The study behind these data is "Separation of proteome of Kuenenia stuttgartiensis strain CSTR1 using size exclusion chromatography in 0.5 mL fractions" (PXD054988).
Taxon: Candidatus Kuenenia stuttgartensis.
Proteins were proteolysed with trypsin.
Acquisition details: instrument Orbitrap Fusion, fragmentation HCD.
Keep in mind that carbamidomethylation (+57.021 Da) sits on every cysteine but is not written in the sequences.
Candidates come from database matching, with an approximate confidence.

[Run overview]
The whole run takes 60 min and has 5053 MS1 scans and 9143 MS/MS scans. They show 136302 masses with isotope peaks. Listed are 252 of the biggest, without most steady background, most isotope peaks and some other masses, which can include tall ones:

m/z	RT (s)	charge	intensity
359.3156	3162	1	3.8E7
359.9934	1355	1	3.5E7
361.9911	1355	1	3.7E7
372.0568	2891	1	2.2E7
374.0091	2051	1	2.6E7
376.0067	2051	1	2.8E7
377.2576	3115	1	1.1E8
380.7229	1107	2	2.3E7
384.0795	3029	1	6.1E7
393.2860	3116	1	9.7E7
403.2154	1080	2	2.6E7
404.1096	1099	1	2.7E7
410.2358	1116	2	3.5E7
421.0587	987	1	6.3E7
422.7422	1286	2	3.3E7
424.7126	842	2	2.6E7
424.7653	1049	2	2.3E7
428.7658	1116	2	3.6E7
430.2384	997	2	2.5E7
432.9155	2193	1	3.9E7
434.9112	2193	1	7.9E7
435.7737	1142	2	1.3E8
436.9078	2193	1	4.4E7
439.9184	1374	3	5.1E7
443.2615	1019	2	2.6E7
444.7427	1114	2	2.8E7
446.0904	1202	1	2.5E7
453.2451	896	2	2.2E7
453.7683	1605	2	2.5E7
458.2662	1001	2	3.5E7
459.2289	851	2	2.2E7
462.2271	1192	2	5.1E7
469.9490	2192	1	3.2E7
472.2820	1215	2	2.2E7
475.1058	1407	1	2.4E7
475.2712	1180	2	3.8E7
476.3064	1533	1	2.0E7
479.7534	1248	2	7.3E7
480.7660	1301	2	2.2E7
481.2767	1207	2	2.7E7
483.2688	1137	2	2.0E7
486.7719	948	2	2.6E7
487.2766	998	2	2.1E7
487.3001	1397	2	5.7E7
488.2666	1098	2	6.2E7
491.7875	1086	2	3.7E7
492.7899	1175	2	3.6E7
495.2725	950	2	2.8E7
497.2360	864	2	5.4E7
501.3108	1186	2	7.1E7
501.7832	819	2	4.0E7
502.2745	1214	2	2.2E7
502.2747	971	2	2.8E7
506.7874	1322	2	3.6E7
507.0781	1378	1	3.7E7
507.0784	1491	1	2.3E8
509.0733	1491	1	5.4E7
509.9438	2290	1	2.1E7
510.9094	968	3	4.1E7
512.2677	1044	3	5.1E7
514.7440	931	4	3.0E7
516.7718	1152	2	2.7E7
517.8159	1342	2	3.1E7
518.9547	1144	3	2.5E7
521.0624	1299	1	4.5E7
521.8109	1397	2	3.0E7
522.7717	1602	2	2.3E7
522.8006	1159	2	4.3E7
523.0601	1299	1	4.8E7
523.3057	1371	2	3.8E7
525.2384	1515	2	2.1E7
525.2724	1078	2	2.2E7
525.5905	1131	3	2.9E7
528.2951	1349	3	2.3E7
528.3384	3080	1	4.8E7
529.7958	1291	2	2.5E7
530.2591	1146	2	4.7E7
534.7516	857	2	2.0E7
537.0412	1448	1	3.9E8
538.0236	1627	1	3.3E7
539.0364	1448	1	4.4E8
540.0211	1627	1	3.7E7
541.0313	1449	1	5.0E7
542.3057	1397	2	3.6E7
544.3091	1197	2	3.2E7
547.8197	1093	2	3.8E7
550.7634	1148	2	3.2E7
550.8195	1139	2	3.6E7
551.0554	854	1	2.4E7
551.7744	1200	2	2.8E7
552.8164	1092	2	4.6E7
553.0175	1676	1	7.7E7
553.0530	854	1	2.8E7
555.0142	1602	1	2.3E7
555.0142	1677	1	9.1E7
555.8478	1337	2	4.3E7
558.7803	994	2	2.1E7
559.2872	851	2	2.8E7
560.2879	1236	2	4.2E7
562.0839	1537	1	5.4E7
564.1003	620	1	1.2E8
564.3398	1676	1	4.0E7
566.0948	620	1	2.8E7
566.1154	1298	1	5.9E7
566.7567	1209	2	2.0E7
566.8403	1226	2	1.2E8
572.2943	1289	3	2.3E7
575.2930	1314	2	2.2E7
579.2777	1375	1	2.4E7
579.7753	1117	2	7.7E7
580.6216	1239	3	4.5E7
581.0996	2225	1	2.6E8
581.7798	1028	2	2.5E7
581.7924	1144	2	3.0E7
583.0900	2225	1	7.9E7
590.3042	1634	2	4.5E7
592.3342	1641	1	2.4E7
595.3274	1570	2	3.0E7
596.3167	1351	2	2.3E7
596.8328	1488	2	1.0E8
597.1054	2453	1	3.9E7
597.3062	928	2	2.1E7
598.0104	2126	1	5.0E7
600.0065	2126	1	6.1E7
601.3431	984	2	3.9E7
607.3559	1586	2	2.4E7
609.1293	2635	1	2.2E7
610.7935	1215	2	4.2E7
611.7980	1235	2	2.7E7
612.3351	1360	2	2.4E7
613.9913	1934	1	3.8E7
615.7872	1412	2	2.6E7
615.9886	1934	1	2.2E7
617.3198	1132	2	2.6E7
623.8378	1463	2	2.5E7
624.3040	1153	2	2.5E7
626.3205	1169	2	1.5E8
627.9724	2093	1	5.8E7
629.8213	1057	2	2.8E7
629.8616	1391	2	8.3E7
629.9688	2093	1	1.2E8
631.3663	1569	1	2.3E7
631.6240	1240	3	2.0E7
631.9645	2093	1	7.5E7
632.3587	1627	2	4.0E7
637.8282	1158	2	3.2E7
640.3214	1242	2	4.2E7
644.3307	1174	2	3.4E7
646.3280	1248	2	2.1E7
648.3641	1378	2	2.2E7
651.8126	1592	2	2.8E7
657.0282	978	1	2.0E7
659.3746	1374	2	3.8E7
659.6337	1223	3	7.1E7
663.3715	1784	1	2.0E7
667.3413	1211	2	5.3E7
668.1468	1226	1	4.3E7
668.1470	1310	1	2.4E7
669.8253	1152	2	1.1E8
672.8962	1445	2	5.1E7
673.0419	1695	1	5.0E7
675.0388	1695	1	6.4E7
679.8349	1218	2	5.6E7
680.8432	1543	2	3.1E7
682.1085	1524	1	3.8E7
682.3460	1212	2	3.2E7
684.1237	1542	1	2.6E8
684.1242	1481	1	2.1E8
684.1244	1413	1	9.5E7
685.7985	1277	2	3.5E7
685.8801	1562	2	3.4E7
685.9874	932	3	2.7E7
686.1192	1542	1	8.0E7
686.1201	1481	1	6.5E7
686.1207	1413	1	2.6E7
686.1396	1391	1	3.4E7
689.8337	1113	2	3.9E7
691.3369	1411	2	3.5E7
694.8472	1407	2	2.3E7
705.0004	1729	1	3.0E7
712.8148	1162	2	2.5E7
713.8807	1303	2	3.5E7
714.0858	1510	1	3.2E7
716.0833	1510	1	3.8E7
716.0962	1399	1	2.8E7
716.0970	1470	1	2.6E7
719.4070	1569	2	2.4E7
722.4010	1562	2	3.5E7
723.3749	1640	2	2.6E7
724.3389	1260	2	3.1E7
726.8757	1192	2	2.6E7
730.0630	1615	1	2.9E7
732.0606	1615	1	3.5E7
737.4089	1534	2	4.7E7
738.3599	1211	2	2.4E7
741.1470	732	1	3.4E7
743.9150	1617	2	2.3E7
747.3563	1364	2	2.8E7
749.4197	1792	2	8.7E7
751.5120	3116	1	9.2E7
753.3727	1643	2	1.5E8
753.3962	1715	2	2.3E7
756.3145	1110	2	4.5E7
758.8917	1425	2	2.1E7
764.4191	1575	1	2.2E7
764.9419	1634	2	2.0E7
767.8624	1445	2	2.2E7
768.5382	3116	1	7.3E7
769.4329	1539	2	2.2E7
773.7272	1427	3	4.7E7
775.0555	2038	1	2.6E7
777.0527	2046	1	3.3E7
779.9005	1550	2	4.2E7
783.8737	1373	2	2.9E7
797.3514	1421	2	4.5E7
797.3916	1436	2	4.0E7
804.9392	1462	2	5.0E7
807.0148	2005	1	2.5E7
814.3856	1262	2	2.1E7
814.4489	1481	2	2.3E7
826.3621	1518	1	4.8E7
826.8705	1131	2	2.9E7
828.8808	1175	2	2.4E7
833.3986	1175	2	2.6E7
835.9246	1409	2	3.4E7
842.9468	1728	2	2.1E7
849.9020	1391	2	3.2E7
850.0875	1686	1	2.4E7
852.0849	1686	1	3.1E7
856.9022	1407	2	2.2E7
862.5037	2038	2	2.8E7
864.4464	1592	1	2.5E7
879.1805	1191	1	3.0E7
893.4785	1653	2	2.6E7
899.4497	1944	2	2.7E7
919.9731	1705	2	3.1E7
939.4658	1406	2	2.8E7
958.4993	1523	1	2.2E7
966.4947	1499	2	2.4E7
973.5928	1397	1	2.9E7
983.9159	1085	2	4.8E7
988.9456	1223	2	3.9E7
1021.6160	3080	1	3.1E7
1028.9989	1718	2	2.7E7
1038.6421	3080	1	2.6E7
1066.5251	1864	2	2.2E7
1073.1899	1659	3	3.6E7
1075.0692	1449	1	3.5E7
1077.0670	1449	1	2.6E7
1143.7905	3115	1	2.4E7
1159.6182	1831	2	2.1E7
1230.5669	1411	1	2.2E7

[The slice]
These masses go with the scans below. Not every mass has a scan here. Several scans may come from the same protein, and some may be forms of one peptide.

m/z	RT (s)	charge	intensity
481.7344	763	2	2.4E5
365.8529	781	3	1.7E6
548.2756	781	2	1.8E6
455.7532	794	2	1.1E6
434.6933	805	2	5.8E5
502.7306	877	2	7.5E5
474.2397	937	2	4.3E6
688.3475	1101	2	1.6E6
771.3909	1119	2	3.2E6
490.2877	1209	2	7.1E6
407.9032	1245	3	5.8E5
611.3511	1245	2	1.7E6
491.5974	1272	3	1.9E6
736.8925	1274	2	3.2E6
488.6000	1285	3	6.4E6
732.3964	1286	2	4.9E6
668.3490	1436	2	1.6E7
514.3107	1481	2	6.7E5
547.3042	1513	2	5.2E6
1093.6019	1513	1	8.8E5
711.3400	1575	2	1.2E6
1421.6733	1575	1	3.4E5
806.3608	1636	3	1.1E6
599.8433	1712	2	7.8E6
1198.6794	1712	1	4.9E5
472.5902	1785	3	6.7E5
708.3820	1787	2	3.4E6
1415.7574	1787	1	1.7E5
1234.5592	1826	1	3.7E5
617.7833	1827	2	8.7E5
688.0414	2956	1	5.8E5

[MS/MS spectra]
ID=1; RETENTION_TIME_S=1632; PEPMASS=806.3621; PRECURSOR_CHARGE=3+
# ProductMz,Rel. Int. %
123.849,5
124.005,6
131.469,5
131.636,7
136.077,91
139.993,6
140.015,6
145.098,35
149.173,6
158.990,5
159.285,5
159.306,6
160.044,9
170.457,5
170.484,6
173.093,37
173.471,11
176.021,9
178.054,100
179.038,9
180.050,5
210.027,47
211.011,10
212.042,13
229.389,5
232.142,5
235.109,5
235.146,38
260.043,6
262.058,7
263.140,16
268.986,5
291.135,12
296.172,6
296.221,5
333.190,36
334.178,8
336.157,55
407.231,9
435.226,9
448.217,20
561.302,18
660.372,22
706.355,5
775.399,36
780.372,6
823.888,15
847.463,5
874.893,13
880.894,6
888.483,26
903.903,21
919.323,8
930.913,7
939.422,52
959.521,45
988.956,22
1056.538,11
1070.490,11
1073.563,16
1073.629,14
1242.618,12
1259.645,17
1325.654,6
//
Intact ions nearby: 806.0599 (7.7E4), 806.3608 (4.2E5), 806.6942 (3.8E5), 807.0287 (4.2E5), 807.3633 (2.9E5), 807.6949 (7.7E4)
What each peak is: none
Shortlist: unknown

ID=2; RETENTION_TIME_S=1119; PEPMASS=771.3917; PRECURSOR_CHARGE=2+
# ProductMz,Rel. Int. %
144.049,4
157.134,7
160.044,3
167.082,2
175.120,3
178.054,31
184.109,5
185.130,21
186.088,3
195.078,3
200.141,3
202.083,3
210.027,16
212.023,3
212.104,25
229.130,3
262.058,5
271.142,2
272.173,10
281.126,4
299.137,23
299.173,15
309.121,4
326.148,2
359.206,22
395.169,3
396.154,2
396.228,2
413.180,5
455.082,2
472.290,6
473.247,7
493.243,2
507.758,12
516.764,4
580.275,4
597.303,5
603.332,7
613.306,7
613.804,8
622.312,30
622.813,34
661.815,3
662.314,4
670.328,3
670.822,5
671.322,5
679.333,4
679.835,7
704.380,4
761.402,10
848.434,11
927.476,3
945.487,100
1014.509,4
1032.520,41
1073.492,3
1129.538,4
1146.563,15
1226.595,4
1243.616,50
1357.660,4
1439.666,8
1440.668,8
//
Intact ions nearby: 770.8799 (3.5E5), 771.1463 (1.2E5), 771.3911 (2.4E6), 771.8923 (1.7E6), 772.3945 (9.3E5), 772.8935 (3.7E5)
What each peak is:
175.120: y1 +R
272.173: y2 +P
359.206: y3 +S
472.290: y4 +I
603.332: y5 +M
704.380: y6 +T
761.402: y7 +G
848.434: y8 +S
945.487: y9 +P
473.247: y9^2
1032.520: y10 +S
516.764: y10^2
1146.563: y11 +N
1243.616: y12 +P
622.312: y12^2
1357.660: y13 +N
679.333: y13^2
185.130: b2 +IA
299.173: b3 +N
396.228: b4 +P
597.303: b6 +NS
927.476: y9-18
1014.509: y10-18
507.758: y10-18^2
1129.538: y11-17
1226.595: y12-17
613.306: y12-18^2
613.804: y12-17^2
670.328: y13-18^2
670.822: y13-17^2
493.243: b5-17
580.275: b6-17
157.134: a2
184.109: internal NP-28
186.088: internal AN
202.083: internal NS
212.104: internal NP
281.126: internal PNS-18
299.137: internal PNS
326.148: internal NPN
413.180: internal NPNS
622.813: y12^2 isotope
671.322: y13-17^2 isotope
679.835: y13^2 isotope
Shortlist:
- IANPNSPSGTMISPR - firm, 99%

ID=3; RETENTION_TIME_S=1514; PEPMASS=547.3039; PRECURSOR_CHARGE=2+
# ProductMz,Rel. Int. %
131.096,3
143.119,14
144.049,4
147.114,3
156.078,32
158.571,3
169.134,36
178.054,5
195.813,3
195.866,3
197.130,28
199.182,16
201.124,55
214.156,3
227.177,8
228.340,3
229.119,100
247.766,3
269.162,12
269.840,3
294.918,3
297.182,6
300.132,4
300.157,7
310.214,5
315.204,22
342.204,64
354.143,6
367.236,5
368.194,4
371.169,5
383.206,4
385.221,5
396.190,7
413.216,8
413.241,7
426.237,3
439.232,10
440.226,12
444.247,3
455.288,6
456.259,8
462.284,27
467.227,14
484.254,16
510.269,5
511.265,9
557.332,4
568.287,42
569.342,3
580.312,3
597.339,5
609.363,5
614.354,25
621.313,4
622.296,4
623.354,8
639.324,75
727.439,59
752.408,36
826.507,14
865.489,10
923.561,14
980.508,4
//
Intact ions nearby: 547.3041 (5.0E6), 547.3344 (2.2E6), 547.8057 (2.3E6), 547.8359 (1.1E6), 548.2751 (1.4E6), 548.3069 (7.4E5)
What each peak is:
156.078: y1 +H
269.162: y2 +I
383.206: y3 +N
440.226: y4 +G
511.265: y5 +A
568.287: y6 +G
639.324: y7 +A
752.408: y8 +I
865.489: y9 +L
229.119: b2 +DL
342.204: b3 +L
455.288: b4 +I
622.296: y7-17
368.194: y8-17^2
201.124: a2
199.182: internal LL-28
227.177: internal LL
300.132: internal GAGN
Shortlist:
- DLLIAGAGNIH - firm, 99%
Probable second peptide in the scan: GIPVLGIEPAK (2+), giving y1 147.114, y3 315.204, b4 367.236, y4 444.247, y5 557.332, y6 614.354, y7 727.439, y8 826.507, y9 923.561

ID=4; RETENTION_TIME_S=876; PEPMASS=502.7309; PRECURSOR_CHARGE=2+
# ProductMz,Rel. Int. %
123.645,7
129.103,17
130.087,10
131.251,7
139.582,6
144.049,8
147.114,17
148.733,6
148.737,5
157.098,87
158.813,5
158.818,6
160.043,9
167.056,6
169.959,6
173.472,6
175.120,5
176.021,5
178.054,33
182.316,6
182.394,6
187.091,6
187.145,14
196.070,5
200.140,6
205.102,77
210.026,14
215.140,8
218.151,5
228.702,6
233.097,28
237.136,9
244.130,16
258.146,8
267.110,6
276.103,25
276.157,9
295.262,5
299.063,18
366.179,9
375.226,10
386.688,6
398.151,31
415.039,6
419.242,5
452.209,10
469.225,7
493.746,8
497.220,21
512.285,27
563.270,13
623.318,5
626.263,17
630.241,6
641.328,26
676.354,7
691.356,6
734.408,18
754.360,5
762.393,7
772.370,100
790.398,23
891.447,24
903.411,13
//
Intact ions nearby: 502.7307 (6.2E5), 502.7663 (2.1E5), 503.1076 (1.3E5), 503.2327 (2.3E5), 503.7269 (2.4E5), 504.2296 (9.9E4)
What each peak is:
147.114: y1 +K
276.157: y2 +E
375.226: y3 +V
512.285: y4 +H
641.328: y5 +E
772.370: y6 +M
386.688: y6^2
903.411: y7 +M
452.209: y7^2
233.097: b2 +TM
630.241: b5 +MEH
129.103: y1-18
130.087: y1-17
258.146: y2-18
623.318: y5-18
754.360: y6-18
205.102: a2
366.179: internal EHV
398.151: internal MEH
497.220: internal MEHV
Shortlist:
- TMMEHVEK - firm, 99%

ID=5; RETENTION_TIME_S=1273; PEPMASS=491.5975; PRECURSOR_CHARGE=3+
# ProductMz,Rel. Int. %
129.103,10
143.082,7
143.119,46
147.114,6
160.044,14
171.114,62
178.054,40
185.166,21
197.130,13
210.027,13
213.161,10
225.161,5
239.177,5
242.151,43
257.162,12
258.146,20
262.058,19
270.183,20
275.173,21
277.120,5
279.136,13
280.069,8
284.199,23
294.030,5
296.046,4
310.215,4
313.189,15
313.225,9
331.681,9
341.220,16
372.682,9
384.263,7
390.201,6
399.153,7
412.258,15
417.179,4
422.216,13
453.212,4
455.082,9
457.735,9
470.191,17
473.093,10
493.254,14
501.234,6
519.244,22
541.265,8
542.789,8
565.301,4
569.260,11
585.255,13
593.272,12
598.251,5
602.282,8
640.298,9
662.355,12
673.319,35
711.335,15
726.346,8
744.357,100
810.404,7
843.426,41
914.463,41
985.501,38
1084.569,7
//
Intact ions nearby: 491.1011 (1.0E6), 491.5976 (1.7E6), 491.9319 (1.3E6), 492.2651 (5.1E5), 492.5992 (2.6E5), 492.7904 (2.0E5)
What each peak is: none
Shortlist: not identified

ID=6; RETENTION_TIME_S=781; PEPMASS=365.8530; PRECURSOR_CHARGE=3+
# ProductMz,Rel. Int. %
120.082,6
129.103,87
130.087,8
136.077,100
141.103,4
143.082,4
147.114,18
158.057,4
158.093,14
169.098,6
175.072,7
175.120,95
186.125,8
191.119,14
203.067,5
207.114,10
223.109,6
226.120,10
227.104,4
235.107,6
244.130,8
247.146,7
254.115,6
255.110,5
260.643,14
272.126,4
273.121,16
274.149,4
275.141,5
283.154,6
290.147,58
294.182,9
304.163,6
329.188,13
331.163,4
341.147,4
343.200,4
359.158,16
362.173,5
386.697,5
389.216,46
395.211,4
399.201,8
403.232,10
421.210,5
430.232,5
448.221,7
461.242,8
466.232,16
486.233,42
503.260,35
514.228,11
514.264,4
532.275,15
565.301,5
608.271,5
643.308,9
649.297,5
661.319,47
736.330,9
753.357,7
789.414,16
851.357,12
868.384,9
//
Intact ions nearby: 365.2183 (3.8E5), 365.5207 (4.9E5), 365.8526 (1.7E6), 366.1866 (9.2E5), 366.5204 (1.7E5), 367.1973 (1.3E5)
What each peak is:
175.120: y1 +R
290.147: y2 +D
389.216: y3 +V
503.260: y4 +N
753.357: y6 +SY
868.384: y7 +D
343.200: b3 +VKD
430.232: b4 +S
158.093: y1-17
273.121: y2-17
486.233: y4-17
649.297: y5-17
736.330: y6-17
851.357: y7-17
175.072: internal DS-28
203.067: internal DS
244.130: internal KD
331.163: internal KDS
136.077: Y immonium
Shortlist:
- VKDSYNVDR - firm, 98%

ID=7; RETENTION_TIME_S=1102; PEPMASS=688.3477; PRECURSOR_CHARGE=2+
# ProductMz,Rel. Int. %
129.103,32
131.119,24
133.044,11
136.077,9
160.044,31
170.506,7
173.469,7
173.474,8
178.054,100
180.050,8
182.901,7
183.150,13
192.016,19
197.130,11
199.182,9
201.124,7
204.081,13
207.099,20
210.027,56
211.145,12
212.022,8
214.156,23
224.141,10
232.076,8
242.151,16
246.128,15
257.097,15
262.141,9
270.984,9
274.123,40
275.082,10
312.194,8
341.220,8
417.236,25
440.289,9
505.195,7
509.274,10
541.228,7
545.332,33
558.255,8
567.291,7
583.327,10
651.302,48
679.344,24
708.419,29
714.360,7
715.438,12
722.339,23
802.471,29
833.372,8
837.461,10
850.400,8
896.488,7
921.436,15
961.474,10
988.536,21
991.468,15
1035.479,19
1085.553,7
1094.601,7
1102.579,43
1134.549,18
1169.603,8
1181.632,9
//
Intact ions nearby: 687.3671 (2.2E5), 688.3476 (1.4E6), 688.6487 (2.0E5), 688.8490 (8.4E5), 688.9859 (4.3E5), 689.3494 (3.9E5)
What each peak is:
262.141: y2 +DK
651.302: y5 +PYE
722.339: y6 +A
850.400: y7 +Q
921.436: y8 +A
1035.479: y9 +N
1134.549: y10 +V
242.151: b2 +QL
341.220: b3 +V
129.103: y1-18
833.372: y7-17
224.141: b2-18
509.274: b5-17
214.156: a2
679.344: prec-18^2
505.195: internal PYED
136.077: Y immonium
Shortlist:
- QLVNAQAPYEDK - firm, 99%

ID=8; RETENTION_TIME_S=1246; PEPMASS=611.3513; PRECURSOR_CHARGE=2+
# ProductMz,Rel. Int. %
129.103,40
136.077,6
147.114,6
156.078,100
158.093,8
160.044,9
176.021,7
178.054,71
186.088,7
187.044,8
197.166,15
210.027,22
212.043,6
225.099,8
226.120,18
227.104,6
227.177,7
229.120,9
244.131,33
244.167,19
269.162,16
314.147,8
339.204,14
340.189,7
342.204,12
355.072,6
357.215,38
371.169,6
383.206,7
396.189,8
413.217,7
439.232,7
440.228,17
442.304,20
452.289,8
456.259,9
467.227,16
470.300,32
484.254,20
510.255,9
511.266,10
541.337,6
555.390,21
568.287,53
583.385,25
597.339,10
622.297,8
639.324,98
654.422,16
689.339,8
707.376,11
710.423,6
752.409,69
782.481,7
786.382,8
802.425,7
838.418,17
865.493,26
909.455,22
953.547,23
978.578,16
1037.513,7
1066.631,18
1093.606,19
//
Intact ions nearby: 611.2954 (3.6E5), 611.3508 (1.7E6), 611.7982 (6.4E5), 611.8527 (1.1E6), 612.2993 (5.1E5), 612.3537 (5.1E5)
Against scan 3, the neutral mass is about 128.09 Da heavier. Recurring here: scan 3's y2, y3, y4, y5, y6, y7, y8 and y9. Shifted by that mass: scan 3's b2 to 357.215 (b3 here), b3 to 470.300 (b4 here), b4 to 583.385 (b5 here).
What each peak is:
156.078: y1 +H
269.162: y2 +I
383.206: y3 +N
440.228: y4 +G
511.266: y5 +A
568.287: y6 +G
639.324: y7 +A
752.409: y8 +I
865.493: y9 +L
978.578: y10 +L
1093.606: y11 +D
244.131: b2 +KD
357.215: b3 +L
470.300: b4 +L
583.385: b5 +I
654.422: b6 +A
782.481: b8 +GA
953.547: b10 +GN
1066.631: b11 +I
622.297: y7-17
226.120: b2-18
227.104: b2-17
339.204: b3-18
340.189: b3-17
452.289: b4-18
442.304: a4
555.390: a5
186.088: internal GAG
227.177: internal LL
229.120: internal DL
342.204: internal DLL
Shortlist:
- KDLLIAGAGNIH - firm, 99%

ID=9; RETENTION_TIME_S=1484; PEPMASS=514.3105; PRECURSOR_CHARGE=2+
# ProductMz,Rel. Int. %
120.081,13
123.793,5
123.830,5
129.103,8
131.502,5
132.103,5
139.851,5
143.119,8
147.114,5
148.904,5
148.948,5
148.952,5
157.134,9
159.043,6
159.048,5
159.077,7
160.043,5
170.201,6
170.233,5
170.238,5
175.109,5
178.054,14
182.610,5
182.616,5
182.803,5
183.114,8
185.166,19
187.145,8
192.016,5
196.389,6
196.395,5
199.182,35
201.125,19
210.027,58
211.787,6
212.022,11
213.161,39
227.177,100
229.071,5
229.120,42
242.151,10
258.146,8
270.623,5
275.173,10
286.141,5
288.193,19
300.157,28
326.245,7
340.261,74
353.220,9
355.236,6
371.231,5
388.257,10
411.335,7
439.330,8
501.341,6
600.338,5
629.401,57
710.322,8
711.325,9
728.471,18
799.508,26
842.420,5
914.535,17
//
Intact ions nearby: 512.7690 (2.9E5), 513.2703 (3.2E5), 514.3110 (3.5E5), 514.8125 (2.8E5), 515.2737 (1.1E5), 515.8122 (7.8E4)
What each peak is:
147.114: y1 +K
275.173: y2 +Q
388.257: y3 +L
501.341: y4 +L
629.401: y6 +GA
728.471: y7 +V
799.508: y8 +A
914.535: y9 +D
229.120: b2 +LD
300.157: b3 +A
129.103: y1-18
258.146: y2-17
371.231: y3-17
201.125: a2
242.151: internal GAL
286.141: internal DAV
355.236: internal LLQ
Shortlist:
- LDAVGALLQK - firm, 99%

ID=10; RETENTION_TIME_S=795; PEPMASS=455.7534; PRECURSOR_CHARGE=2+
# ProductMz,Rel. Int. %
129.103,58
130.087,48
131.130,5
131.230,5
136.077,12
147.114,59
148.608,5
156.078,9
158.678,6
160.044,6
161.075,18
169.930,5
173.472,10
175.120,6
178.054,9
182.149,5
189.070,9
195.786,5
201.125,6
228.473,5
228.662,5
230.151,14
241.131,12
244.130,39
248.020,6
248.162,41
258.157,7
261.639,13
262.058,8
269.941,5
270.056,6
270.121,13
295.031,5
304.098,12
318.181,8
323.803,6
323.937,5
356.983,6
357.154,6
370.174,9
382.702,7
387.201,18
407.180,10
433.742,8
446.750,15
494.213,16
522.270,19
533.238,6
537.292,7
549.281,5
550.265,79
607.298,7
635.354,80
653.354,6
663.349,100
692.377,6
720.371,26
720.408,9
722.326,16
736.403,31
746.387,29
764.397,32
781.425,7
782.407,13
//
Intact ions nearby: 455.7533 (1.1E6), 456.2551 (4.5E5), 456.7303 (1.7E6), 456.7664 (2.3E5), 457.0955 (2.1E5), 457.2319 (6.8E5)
What each peak is:
147.114: y1 +K
248.162: y2 +T
653.354: y5 +EYL
258.157: b2 +TR
387.201: b3 +E
550.265: b4 +Y
663.349: b5 +L
764.397: b6 +T
382.702: b6^2
129.103: y1-18
130.087: y1-17
230.151: y2-18
241.131: b2-17
370.174: b3-17
533.238: b4-17
746.387: b6-18
522.270: a4
635.354: a5
736.403: a6
446.750: prec-18^2
136.077: Y immonium
Shortlist:
- TREYLTK - good, 95%

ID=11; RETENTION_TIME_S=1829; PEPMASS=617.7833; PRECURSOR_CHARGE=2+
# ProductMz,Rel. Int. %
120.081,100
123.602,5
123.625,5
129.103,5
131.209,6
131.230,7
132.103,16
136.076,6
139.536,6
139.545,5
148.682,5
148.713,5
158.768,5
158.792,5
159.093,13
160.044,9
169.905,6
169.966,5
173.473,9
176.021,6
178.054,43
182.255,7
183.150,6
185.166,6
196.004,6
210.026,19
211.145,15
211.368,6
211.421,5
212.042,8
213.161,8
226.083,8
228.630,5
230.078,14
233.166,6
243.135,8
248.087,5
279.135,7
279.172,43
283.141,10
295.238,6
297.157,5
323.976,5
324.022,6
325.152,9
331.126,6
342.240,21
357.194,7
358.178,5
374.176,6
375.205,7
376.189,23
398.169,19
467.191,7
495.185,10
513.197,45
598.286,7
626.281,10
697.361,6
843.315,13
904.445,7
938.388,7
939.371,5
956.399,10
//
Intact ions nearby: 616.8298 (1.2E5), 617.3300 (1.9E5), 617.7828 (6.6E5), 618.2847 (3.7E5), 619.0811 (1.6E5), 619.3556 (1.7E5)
What each peak is:
132.103: y1 +L
279.172: y2 +F
904.445: y8
230.078: b2 +ND
331.126: b3 +T
843.315: b8
956.399: b9 +I
467.191: b5-18
938.388: b9-18
939.371: b9-17
283.141: internal PGQ
376.189: internal DIF
398.169: internal PGQD
513.197: internal PGQDD
626.281: internal PGQDDI
120.081: F immonium
Shortlist:
- NDTPGQDDIFL - firm, 99%

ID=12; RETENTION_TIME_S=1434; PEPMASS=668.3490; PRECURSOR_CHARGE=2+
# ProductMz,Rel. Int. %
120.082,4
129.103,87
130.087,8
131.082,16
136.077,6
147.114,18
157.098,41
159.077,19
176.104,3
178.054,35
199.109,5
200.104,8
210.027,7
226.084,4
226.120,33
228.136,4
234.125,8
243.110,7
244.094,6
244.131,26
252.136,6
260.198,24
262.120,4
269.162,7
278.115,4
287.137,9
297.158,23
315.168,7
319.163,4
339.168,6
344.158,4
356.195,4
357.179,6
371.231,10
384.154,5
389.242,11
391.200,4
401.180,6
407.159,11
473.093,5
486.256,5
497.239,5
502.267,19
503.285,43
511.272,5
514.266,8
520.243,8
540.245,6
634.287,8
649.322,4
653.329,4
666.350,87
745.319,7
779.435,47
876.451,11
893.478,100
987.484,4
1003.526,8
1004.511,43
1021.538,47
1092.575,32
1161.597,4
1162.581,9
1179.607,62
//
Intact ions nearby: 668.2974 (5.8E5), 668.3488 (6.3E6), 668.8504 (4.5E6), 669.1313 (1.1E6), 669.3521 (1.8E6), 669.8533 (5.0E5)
What each peak is:
147.114: y1 +K
260.198: y2 +L
389.242: y3 +E
503.285: y4 +N
666.350: y5 +Y
779.435: y6 +L
893.478: y7 +N
1021.538: y8 +Q
511.272: y8^2
1092.575: y9 +A
1179.607: y10 +S
157.098: b2 +GV
244.131: b3 +S
315.168: b4 +A
130.087: y1-17
371.231: y3-18
486.256: y4-17
649.322: y5-17
876.451: y7-17
1003.526: y8-18
1004.511: y8-17
502.267: y8-18^2
1161.597: y10-18
1162.581: y10-17
226.120: b3-18
297.158: b4-18
540.245: b6-17
653.329: b7-17
129.103: a2
131.082: internal SA-28
159.077: internal SA
200.104: internal AQ
226.084: internal NE-18
228.136: internal NL
243.110: internal QN
244.094: internal NE
278.115: internal YN
287.137: internal SAQ
339.168: internal NEL-18
356.195: internal QNL
357.179: internal NEL
391.200: internal NLY
401.180: internal SAQN
407.159: internal YNE
520.243: internal LYNE
136.077: Y immonium
Shortlist:
- GVSAQNLYNELK - firm, 99%

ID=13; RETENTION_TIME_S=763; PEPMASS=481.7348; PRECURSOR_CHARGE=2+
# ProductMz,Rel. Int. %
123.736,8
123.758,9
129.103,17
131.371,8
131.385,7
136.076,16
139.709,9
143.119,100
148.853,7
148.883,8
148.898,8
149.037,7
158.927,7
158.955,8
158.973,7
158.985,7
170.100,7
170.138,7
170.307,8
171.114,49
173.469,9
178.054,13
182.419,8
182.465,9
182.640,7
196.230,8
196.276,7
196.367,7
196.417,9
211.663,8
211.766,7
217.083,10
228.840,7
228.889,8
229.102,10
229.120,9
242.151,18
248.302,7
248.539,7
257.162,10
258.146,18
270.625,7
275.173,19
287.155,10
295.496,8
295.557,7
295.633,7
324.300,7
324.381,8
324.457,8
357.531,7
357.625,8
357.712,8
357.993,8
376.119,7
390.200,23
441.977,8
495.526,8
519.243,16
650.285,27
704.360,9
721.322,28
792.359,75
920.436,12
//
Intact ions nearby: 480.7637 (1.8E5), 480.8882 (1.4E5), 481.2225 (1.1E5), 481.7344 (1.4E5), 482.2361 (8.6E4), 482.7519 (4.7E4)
What each peak is:
275.173: y2 +QK
390.200: y3 +D
519.243: y4 +E
650.285: y5 +M
721.322: y6 +A
792.359: y7 +A
171.114: b2 +AV
242.151: b3 +A
129.103: y1-18
257.162: y2-18
258.146: y2-17
143.119: a2
376.119: internal MED
Shortlist:
- AVAAMEDQK - firm, 99%

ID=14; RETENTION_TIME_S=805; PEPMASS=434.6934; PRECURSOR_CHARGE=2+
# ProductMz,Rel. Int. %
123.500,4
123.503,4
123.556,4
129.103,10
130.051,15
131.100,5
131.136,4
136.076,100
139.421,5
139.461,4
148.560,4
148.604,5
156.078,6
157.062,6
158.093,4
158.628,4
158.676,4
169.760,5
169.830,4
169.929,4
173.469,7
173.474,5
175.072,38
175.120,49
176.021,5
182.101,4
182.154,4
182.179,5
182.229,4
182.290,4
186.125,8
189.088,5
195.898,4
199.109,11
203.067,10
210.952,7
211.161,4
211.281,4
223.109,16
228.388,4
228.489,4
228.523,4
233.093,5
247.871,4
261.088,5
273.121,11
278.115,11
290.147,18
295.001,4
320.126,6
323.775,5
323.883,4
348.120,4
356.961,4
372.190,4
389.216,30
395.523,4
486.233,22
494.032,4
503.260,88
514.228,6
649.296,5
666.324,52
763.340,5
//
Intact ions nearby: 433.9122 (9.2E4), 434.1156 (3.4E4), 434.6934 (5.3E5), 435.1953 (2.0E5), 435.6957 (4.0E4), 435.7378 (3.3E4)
Against scan 6, the neutral mass is about 227.16 Da lighter. Recurring here: that scan's y1, y2, y3 and y4. Moved by the same mass: that scan's b4 to 203.067 (b2 here).
What each peak is:
175.120: y1 +R
290.147: y2 +D
389.216: y3 +V
503.260: y4 +N
666.324: y5 +Y
203.067: b2 +DS
158.093: y1-17
273.121: y2-17
372.190: y3-17
486.233: y4-17
649.296: y5-17
348.120: b3-18
175.072: a2
278.115: internal YN
136.076: Y immonium
Shortlist:
- DSYNVDR - firm, 99%

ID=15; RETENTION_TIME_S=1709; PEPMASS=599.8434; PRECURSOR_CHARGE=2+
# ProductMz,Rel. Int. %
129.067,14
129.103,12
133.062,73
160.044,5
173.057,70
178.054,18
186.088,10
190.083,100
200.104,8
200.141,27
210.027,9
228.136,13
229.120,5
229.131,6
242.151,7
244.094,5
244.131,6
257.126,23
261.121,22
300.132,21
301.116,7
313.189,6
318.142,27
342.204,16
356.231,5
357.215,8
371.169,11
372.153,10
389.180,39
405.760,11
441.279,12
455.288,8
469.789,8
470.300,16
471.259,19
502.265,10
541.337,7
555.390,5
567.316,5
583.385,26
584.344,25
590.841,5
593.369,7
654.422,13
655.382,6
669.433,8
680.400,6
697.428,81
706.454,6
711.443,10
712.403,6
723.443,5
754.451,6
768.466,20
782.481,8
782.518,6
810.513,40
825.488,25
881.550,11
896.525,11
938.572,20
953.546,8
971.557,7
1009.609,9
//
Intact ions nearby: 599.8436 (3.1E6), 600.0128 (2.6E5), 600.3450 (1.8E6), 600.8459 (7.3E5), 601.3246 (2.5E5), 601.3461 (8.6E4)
What each peak is:
133.062: y1 +N
190.083: y2 +G
261.121: y3 +A
318.142: y4 +G
389.180: y5 +A
502.265: y6 +I
971.557: y10
228.136: b2 +NL
356.231: b3 +K
471.259: b4 +D
584.344: b5 +L
697.428: b6 +L
810.513: b7 +I
405.760: b7^2
881.550: b8 +A
441.279: b8^2
938.572: b9 +G
469.789: b9^2
1009.609: b10 +A
173.057: y2-17
244.094: y3-17
300.132: y4-18
301.116: y4-17
372.153: y5-17
953.546: y10-18
567.316: b5-17
680.400: b6-17
200.141: a2
669.433: a6
782.518: a7
590.841: prec-18^2
129.067: internal AG
186.088: internal GAG
200.104: internal AGA
229.120: internal DL
242.151: internal IAG
244.131: internal KD
257.126: internal AGAG
313.189: internal IAGA
342.204: internal DLL
357.215: internal LKD
455.288: internal DLLI
470.300: internal LKDL
Shortlist:
- NLKDLLIAGAGN - firm, 99%

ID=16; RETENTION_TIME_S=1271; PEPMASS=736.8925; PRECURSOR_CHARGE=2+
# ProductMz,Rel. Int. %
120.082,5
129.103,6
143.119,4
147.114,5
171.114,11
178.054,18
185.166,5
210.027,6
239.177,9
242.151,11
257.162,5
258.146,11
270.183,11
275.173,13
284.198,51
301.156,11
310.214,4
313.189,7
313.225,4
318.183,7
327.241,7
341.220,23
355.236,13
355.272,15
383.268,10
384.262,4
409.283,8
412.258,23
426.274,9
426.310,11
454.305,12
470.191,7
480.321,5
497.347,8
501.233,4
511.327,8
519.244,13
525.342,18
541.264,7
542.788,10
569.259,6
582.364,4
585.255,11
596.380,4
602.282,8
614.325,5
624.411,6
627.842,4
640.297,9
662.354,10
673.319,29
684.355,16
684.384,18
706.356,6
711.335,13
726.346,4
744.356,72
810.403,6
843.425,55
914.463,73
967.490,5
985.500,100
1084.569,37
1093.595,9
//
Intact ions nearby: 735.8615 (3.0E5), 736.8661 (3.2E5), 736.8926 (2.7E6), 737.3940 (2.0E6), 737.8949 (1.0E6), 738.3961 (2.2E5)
What each peak is: none
Shortlist: no reliable match

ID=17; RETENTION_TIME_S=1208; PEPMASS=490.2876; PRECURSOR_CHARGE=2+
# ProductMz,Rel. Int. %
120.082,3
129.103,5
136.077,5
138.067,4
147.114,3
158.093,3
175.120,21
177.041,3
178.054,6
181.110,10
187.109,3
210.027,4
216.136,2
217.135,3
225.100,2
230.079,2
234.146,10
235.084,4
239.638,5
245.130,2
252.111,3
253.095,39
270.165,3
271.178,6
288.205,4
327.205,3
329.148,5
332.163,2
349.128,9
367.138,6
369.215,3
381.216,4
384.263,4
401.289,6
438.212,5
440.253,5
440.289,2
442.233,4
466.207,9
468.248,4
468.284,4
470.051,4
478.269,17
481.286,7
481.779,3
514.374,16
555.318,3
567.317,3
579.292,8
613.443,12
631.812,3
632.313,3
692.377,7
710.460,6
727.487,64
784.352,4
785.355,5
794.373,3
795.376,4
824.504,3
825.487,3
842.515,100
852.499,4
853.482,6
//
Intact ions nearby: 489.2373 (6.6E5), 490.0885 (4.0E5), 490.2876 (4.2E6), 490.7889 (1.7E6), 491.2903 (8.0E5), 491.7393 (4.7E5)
What each peak is:
175.120: y1 +R
288.205: y2 +L
401.289: y3 +L
514.374: y4 +L
613.443: y5 +V
727.487: y6 +N
842.515: y7 +D
253.095: b2 +HD
367.138: b3 +N
466.207: b4 +V
579.292: b5 +L
692.377: b6 +L
158.093: y1-17
271.178: y2-17
384.263: y3-17
710.460: y6-17
824.504: y7-18
825.487: y7-17
235.084: b2-18
349.128: b3-18
225.100: a2
438.212: a4
481.286: prec-18^2
481.779: prec-17^2
230.079: internal DN
327.205: internal NVL
329.148: internal DNV
440.289: internal NVLL
442.233: internal DNVL
Shortlist:
- HDNVLLLR - firm, 99%

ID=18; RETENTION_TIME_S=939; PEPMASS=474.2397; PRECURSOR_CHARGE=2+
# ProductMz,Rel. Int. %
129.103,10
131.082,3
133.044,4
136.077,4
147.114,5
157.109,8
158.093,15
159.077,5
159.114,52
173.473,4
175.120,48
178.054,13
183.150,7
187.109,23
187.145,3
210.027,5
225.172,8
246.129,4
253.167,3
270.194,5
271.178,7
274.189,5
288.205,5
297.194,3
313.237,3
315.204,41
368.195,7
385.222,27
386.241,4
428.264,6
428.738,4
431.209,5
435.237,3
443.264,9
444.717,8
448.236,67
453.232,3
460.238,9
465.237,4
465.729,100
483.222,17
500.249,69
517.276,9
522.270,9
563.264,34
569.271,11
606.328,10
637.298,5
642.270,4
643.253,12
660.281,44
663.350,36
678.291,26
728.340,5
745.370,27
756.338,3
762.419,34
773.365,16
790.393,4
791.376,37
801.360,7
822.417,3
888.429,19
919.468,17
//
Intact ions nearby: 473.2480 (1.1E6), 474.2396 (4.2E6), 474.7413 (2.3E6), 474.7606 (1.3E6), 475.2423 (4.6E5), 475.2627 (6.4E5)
What each peak is:
175.120: y1 +R
288.205: y2 +L
448.236: y3 +C
563.264: y4 +D
678.291: y5 +D
791.376: y6 +L
270.194: b2 +RL
385.222: b3 +D
500.249: b4 +D
660.281: b5 +C
773.365: b6 +L
157.109: y1-18
158.093: y1-17
271.178: y2-17
431.209: y3-17
253.167: b2-17
368.195: b3-17
483.222: b4-17
642.270: b5-18
643.253: b5-17
756.338: b6-17
745.370: a6
465.237: prec-18^2
465.729: prec-17^2
133.044: C(cam) immonium
Shortlist:
- RLDDCLR - firm, 99%
Probable second peptide in the scan: GTLTQPGKDSPYR (3+), giving b2 159.077, y3 435.237, y4 522.270, y5 637.298, y7 822.417, y8 919.468

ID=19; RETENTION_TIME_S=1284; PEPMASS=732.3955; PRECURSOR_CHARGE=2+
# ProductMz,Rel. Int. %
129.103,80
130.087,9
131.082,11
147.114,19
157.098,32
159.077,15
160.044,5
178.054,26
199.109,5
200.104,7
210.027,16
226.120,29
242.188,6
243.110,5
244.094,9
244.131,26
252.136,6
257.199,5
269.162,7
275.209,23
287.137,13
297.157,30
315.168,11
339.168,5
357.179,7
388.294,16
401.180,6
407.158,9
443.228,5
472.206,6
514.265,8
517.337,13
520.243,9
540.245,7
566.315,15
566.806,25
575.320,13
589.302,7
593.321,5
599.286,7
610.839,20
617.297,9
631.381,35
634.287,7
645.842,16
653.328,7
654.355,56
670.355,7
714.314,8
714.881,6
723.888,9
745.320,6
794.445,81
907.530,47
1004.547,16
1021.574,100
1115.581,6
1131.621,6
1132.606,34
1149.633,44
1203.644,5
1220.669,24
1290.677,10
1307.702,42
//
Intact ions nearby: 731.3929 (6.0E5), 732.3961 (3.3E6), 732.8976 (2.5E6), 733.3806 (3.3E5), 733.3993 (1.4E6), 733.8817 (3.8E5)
Relative to scan 12, the neutral mass is about 128.09 Da heavier. Recurring here: that scan's b2, b3, b4 and y1. Shifted by that mass: scan 12's y2 to 388.294 (y3 here), y3 to 517.337 (y4 here), y4 to 631.381 (y5 here), y5 to 794.445 (y6 here), y6 to 907.530 (y7 here).
What each peak is:
147.114: y1 +K
275.209: y2 +K
388.294: y3 +L
517.337: y4 +E
631.381: y5 +N
794.445: y6 +Y
907.530: y7 +L
1021.574: y8 +N
1149.633: y9 +Q
575.320: y9^2
1220.669: y10 +A
610.839: y10^2
1307.702: y11 +S
654.355: y11^2
157.098: b2 +GV
244.131: b3 +S
315.168: b4 +A
443.228: b5 +Q
670.355: b7 +NL
130.087: y1-17
257.199: y2-18
1004.547: y8-17
1131.621: y9-18
1132.606: y9-17
566.315: y9-18^2
566.806: y9-17^2
1203.644: y10-17
1290.677: y11-17
645.842: y11-17^2
226.120: b3-18
297.157: b4-18
540.245: b6-17
653.328: b7-17
129.103: a2
723.888: prec-17^2
131.082: internal SA-28
159.077: internal SA
200.104: internal AQ
242.188: internal LK
243.110: internal QN
244.094: internal NE
287.137: internal SAQ
339.168: internal NEL-18
357.179: internal NEL
401.180: internal SAQN
407.158: internal YNE
520.243: internal LYNE
Shortlist:
- GVSAQNLYNELKK - firm, 99%

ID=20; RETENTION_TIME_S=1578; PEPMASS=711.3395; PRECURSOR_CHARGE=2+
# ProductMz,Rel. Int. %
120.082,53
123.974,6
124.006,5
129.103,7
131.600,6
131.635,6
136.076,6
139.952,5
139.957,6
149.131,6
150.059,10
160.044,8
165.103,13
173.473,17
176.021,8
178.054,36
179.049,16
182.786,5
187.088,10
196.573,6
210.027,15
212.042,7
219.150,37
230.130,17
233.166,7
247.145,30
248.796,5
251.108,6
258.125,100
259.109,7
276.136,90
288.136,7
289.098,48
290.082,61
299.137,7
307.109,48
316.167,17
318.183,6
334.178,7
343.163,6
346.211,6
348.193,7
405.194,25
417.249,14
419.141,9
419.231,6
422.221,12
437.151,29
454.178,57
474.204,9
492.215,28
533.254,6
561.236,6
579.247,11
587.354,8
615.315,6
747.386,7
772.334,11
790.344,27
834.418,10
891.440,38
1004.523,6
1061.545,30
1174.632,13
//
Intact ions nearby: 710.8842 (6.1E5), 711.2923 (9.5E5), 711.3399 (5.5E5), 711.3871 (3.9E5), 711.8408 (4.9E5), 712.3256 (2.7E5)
What each peak is:
150.059: y1 +M
251.108: y2 +T
492.215: y5 +PSG
579.247: y6 +S
790.344: y8 +PN
334.178: b3 +VSF
474.204: y5-18
561.236: y6-18
772.334: y8-18
316.167: b3-18
615.315: b6-17
120.082: F immonium
Shortlist:
- VSFIANPNSPSGTM - good, 90%

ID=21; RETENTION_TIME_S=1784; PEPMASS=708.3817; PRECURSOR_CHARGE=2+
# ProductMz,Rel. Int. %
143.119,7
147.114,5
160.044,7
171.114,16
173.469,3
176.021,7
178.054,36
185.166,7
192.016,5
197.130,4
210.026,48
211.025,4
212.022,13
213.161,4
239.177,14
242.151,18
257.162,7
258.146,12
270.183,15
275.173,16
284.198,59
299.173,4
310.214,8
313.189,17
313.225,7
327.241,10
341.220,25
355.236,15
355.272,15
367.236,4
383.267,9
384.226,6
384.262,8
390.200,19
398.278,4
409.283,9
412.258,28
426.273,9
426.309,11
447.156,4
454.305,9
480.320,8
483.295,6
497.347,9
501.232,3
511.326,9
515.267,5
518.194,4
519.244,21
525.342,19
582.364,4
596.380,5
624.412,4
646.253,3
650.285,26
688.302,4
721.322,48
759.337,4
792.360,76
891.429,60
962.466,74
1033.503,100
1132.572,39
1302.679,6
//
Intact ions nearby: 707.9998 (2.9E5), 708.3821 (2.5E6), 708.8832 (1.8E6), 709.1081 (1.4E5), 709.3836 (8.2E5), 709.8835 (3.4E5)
Compared with scan 13, this peptide measures about 453.29 Da heavier. Recurring here: that scan's y2, y3, y4, y5, y6 and y7. Moved by the same mass: scan 13's b2 to 624.412 (b7 here).
What each peak is:
147.114: y1 +K
275.173: y2 +Q
390.200: y3 +D
519.244: y4 +E
650.285: y5 +M
721.322: y6 +A
792.360: y7 +A
891.429: y8 +V
962.466: y9 +A
1033.503: y10 +A
1132.572: y11 +V
1302.679: y13 +GI
171.114: b2 +LG
284.198: b3 +I
383.267: b4 +V
454.305: b5 +A
525.342: b6 +A
624.412: b7 +V
257.162: y2-18
258.146: y2-17
501.232: y4-18
143.119: a2
355.272: a4
426.309: a5
497.347: a6
185.166: internal IV-28
213.161: internal IV
242.151: internal VAA
270.183: internal GIV
313.189: internal AAVA
341.220: internal GIVA
355.236: internal IVAA
447.156: internal AMED
Shortlist:
- LGIVAAVAAMEDQK - firm, 99%

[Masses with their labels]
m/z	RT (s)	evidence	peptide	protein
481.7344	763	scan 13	AVAAMEDQK	hisC
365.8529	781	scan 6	VKDSYNVDR	hisC
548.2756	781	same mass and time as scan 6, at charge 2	VKDSYNVDR	hisC
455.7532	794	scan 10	TREYLTK	hisC
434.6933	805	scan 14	DSYNVDR	hisC
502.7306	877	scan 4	TMMEHVEK	hisC
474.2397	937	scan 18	RLDDCLR	hisC
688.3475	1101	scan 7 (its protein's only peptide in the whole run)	QLVNAQAPYEDK	Uncharacterized protein (A0A2C9CIB4) (rests on one peptide)
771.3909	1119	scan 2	IANPNSPSGTMISPR	hisC
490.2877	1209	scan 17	HDNVLLLR	hisC
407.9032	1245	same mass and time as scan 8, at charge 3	KDLLIAGAGNIH	hisC
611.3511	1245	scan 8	KDLLIAGAGNIH	hisC
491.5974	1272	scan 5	no label	-
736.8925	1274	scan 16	no label	-
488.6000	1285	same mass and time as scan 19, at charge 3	GVSAQNLYNELKK	hisC
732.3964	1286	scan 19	GVSAQNLYNELKK	hisC
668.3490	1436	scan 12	GVSAQNLYNELK	hisC
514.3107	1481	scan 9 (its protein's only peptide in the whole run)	LDAVGALLQK	Isoleucine--tRNA ligase (A0A2C9CE81) (rests on one peptide)
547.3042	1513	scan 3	DLLIAGAGNIH	hisC
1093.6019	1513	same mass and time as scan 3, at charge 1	DLLIAGAGNIH	hisC
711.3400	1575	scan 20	VSFIANPNSPSGTM	hisC
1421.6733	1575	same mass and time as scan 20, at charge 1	VSFIANPNSPSGTM	hisC
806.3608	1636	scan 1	no label	-
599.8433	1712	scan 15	NLKDLLIAGAGN	hisC
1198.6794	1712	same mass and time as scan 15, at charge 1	NLKDLLIAGAGN	hisC
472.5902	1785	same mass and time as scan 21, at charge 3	LGIVAAVAAMEDQK	hisC
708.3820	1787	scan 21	LGIVAAVAAMEDQK	hisC
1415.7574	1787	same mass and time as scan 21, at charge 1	LGIVAAVAAMEDQK	hisC
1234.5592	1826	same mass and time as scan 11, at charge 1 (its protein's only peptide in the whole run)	NDTPGQDDIFL	PIN domain-containing protein (Q1PZ55) (rests on one peptide)
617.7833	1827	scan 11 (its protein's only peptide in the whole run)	NDTPGQDDIFL	PIN domain-containing protein (Q1PZ55) (rests on one peptide)
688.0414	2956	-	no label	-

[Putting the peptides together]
- Scans 2, 3, 4, 6, 8, 10, 12, 13, 14, 15, 17, 18, 19, 20 and 21: 15 peptides of Histidinol-phosphate aminotransferase (hisC, A0A2C9CC12, Kuenenia stuttgartiensis). These scans cover residues 146-163, 197-204, 233-263, 267-273, 297-309, 321-327 and 342-355 of its 355 residues.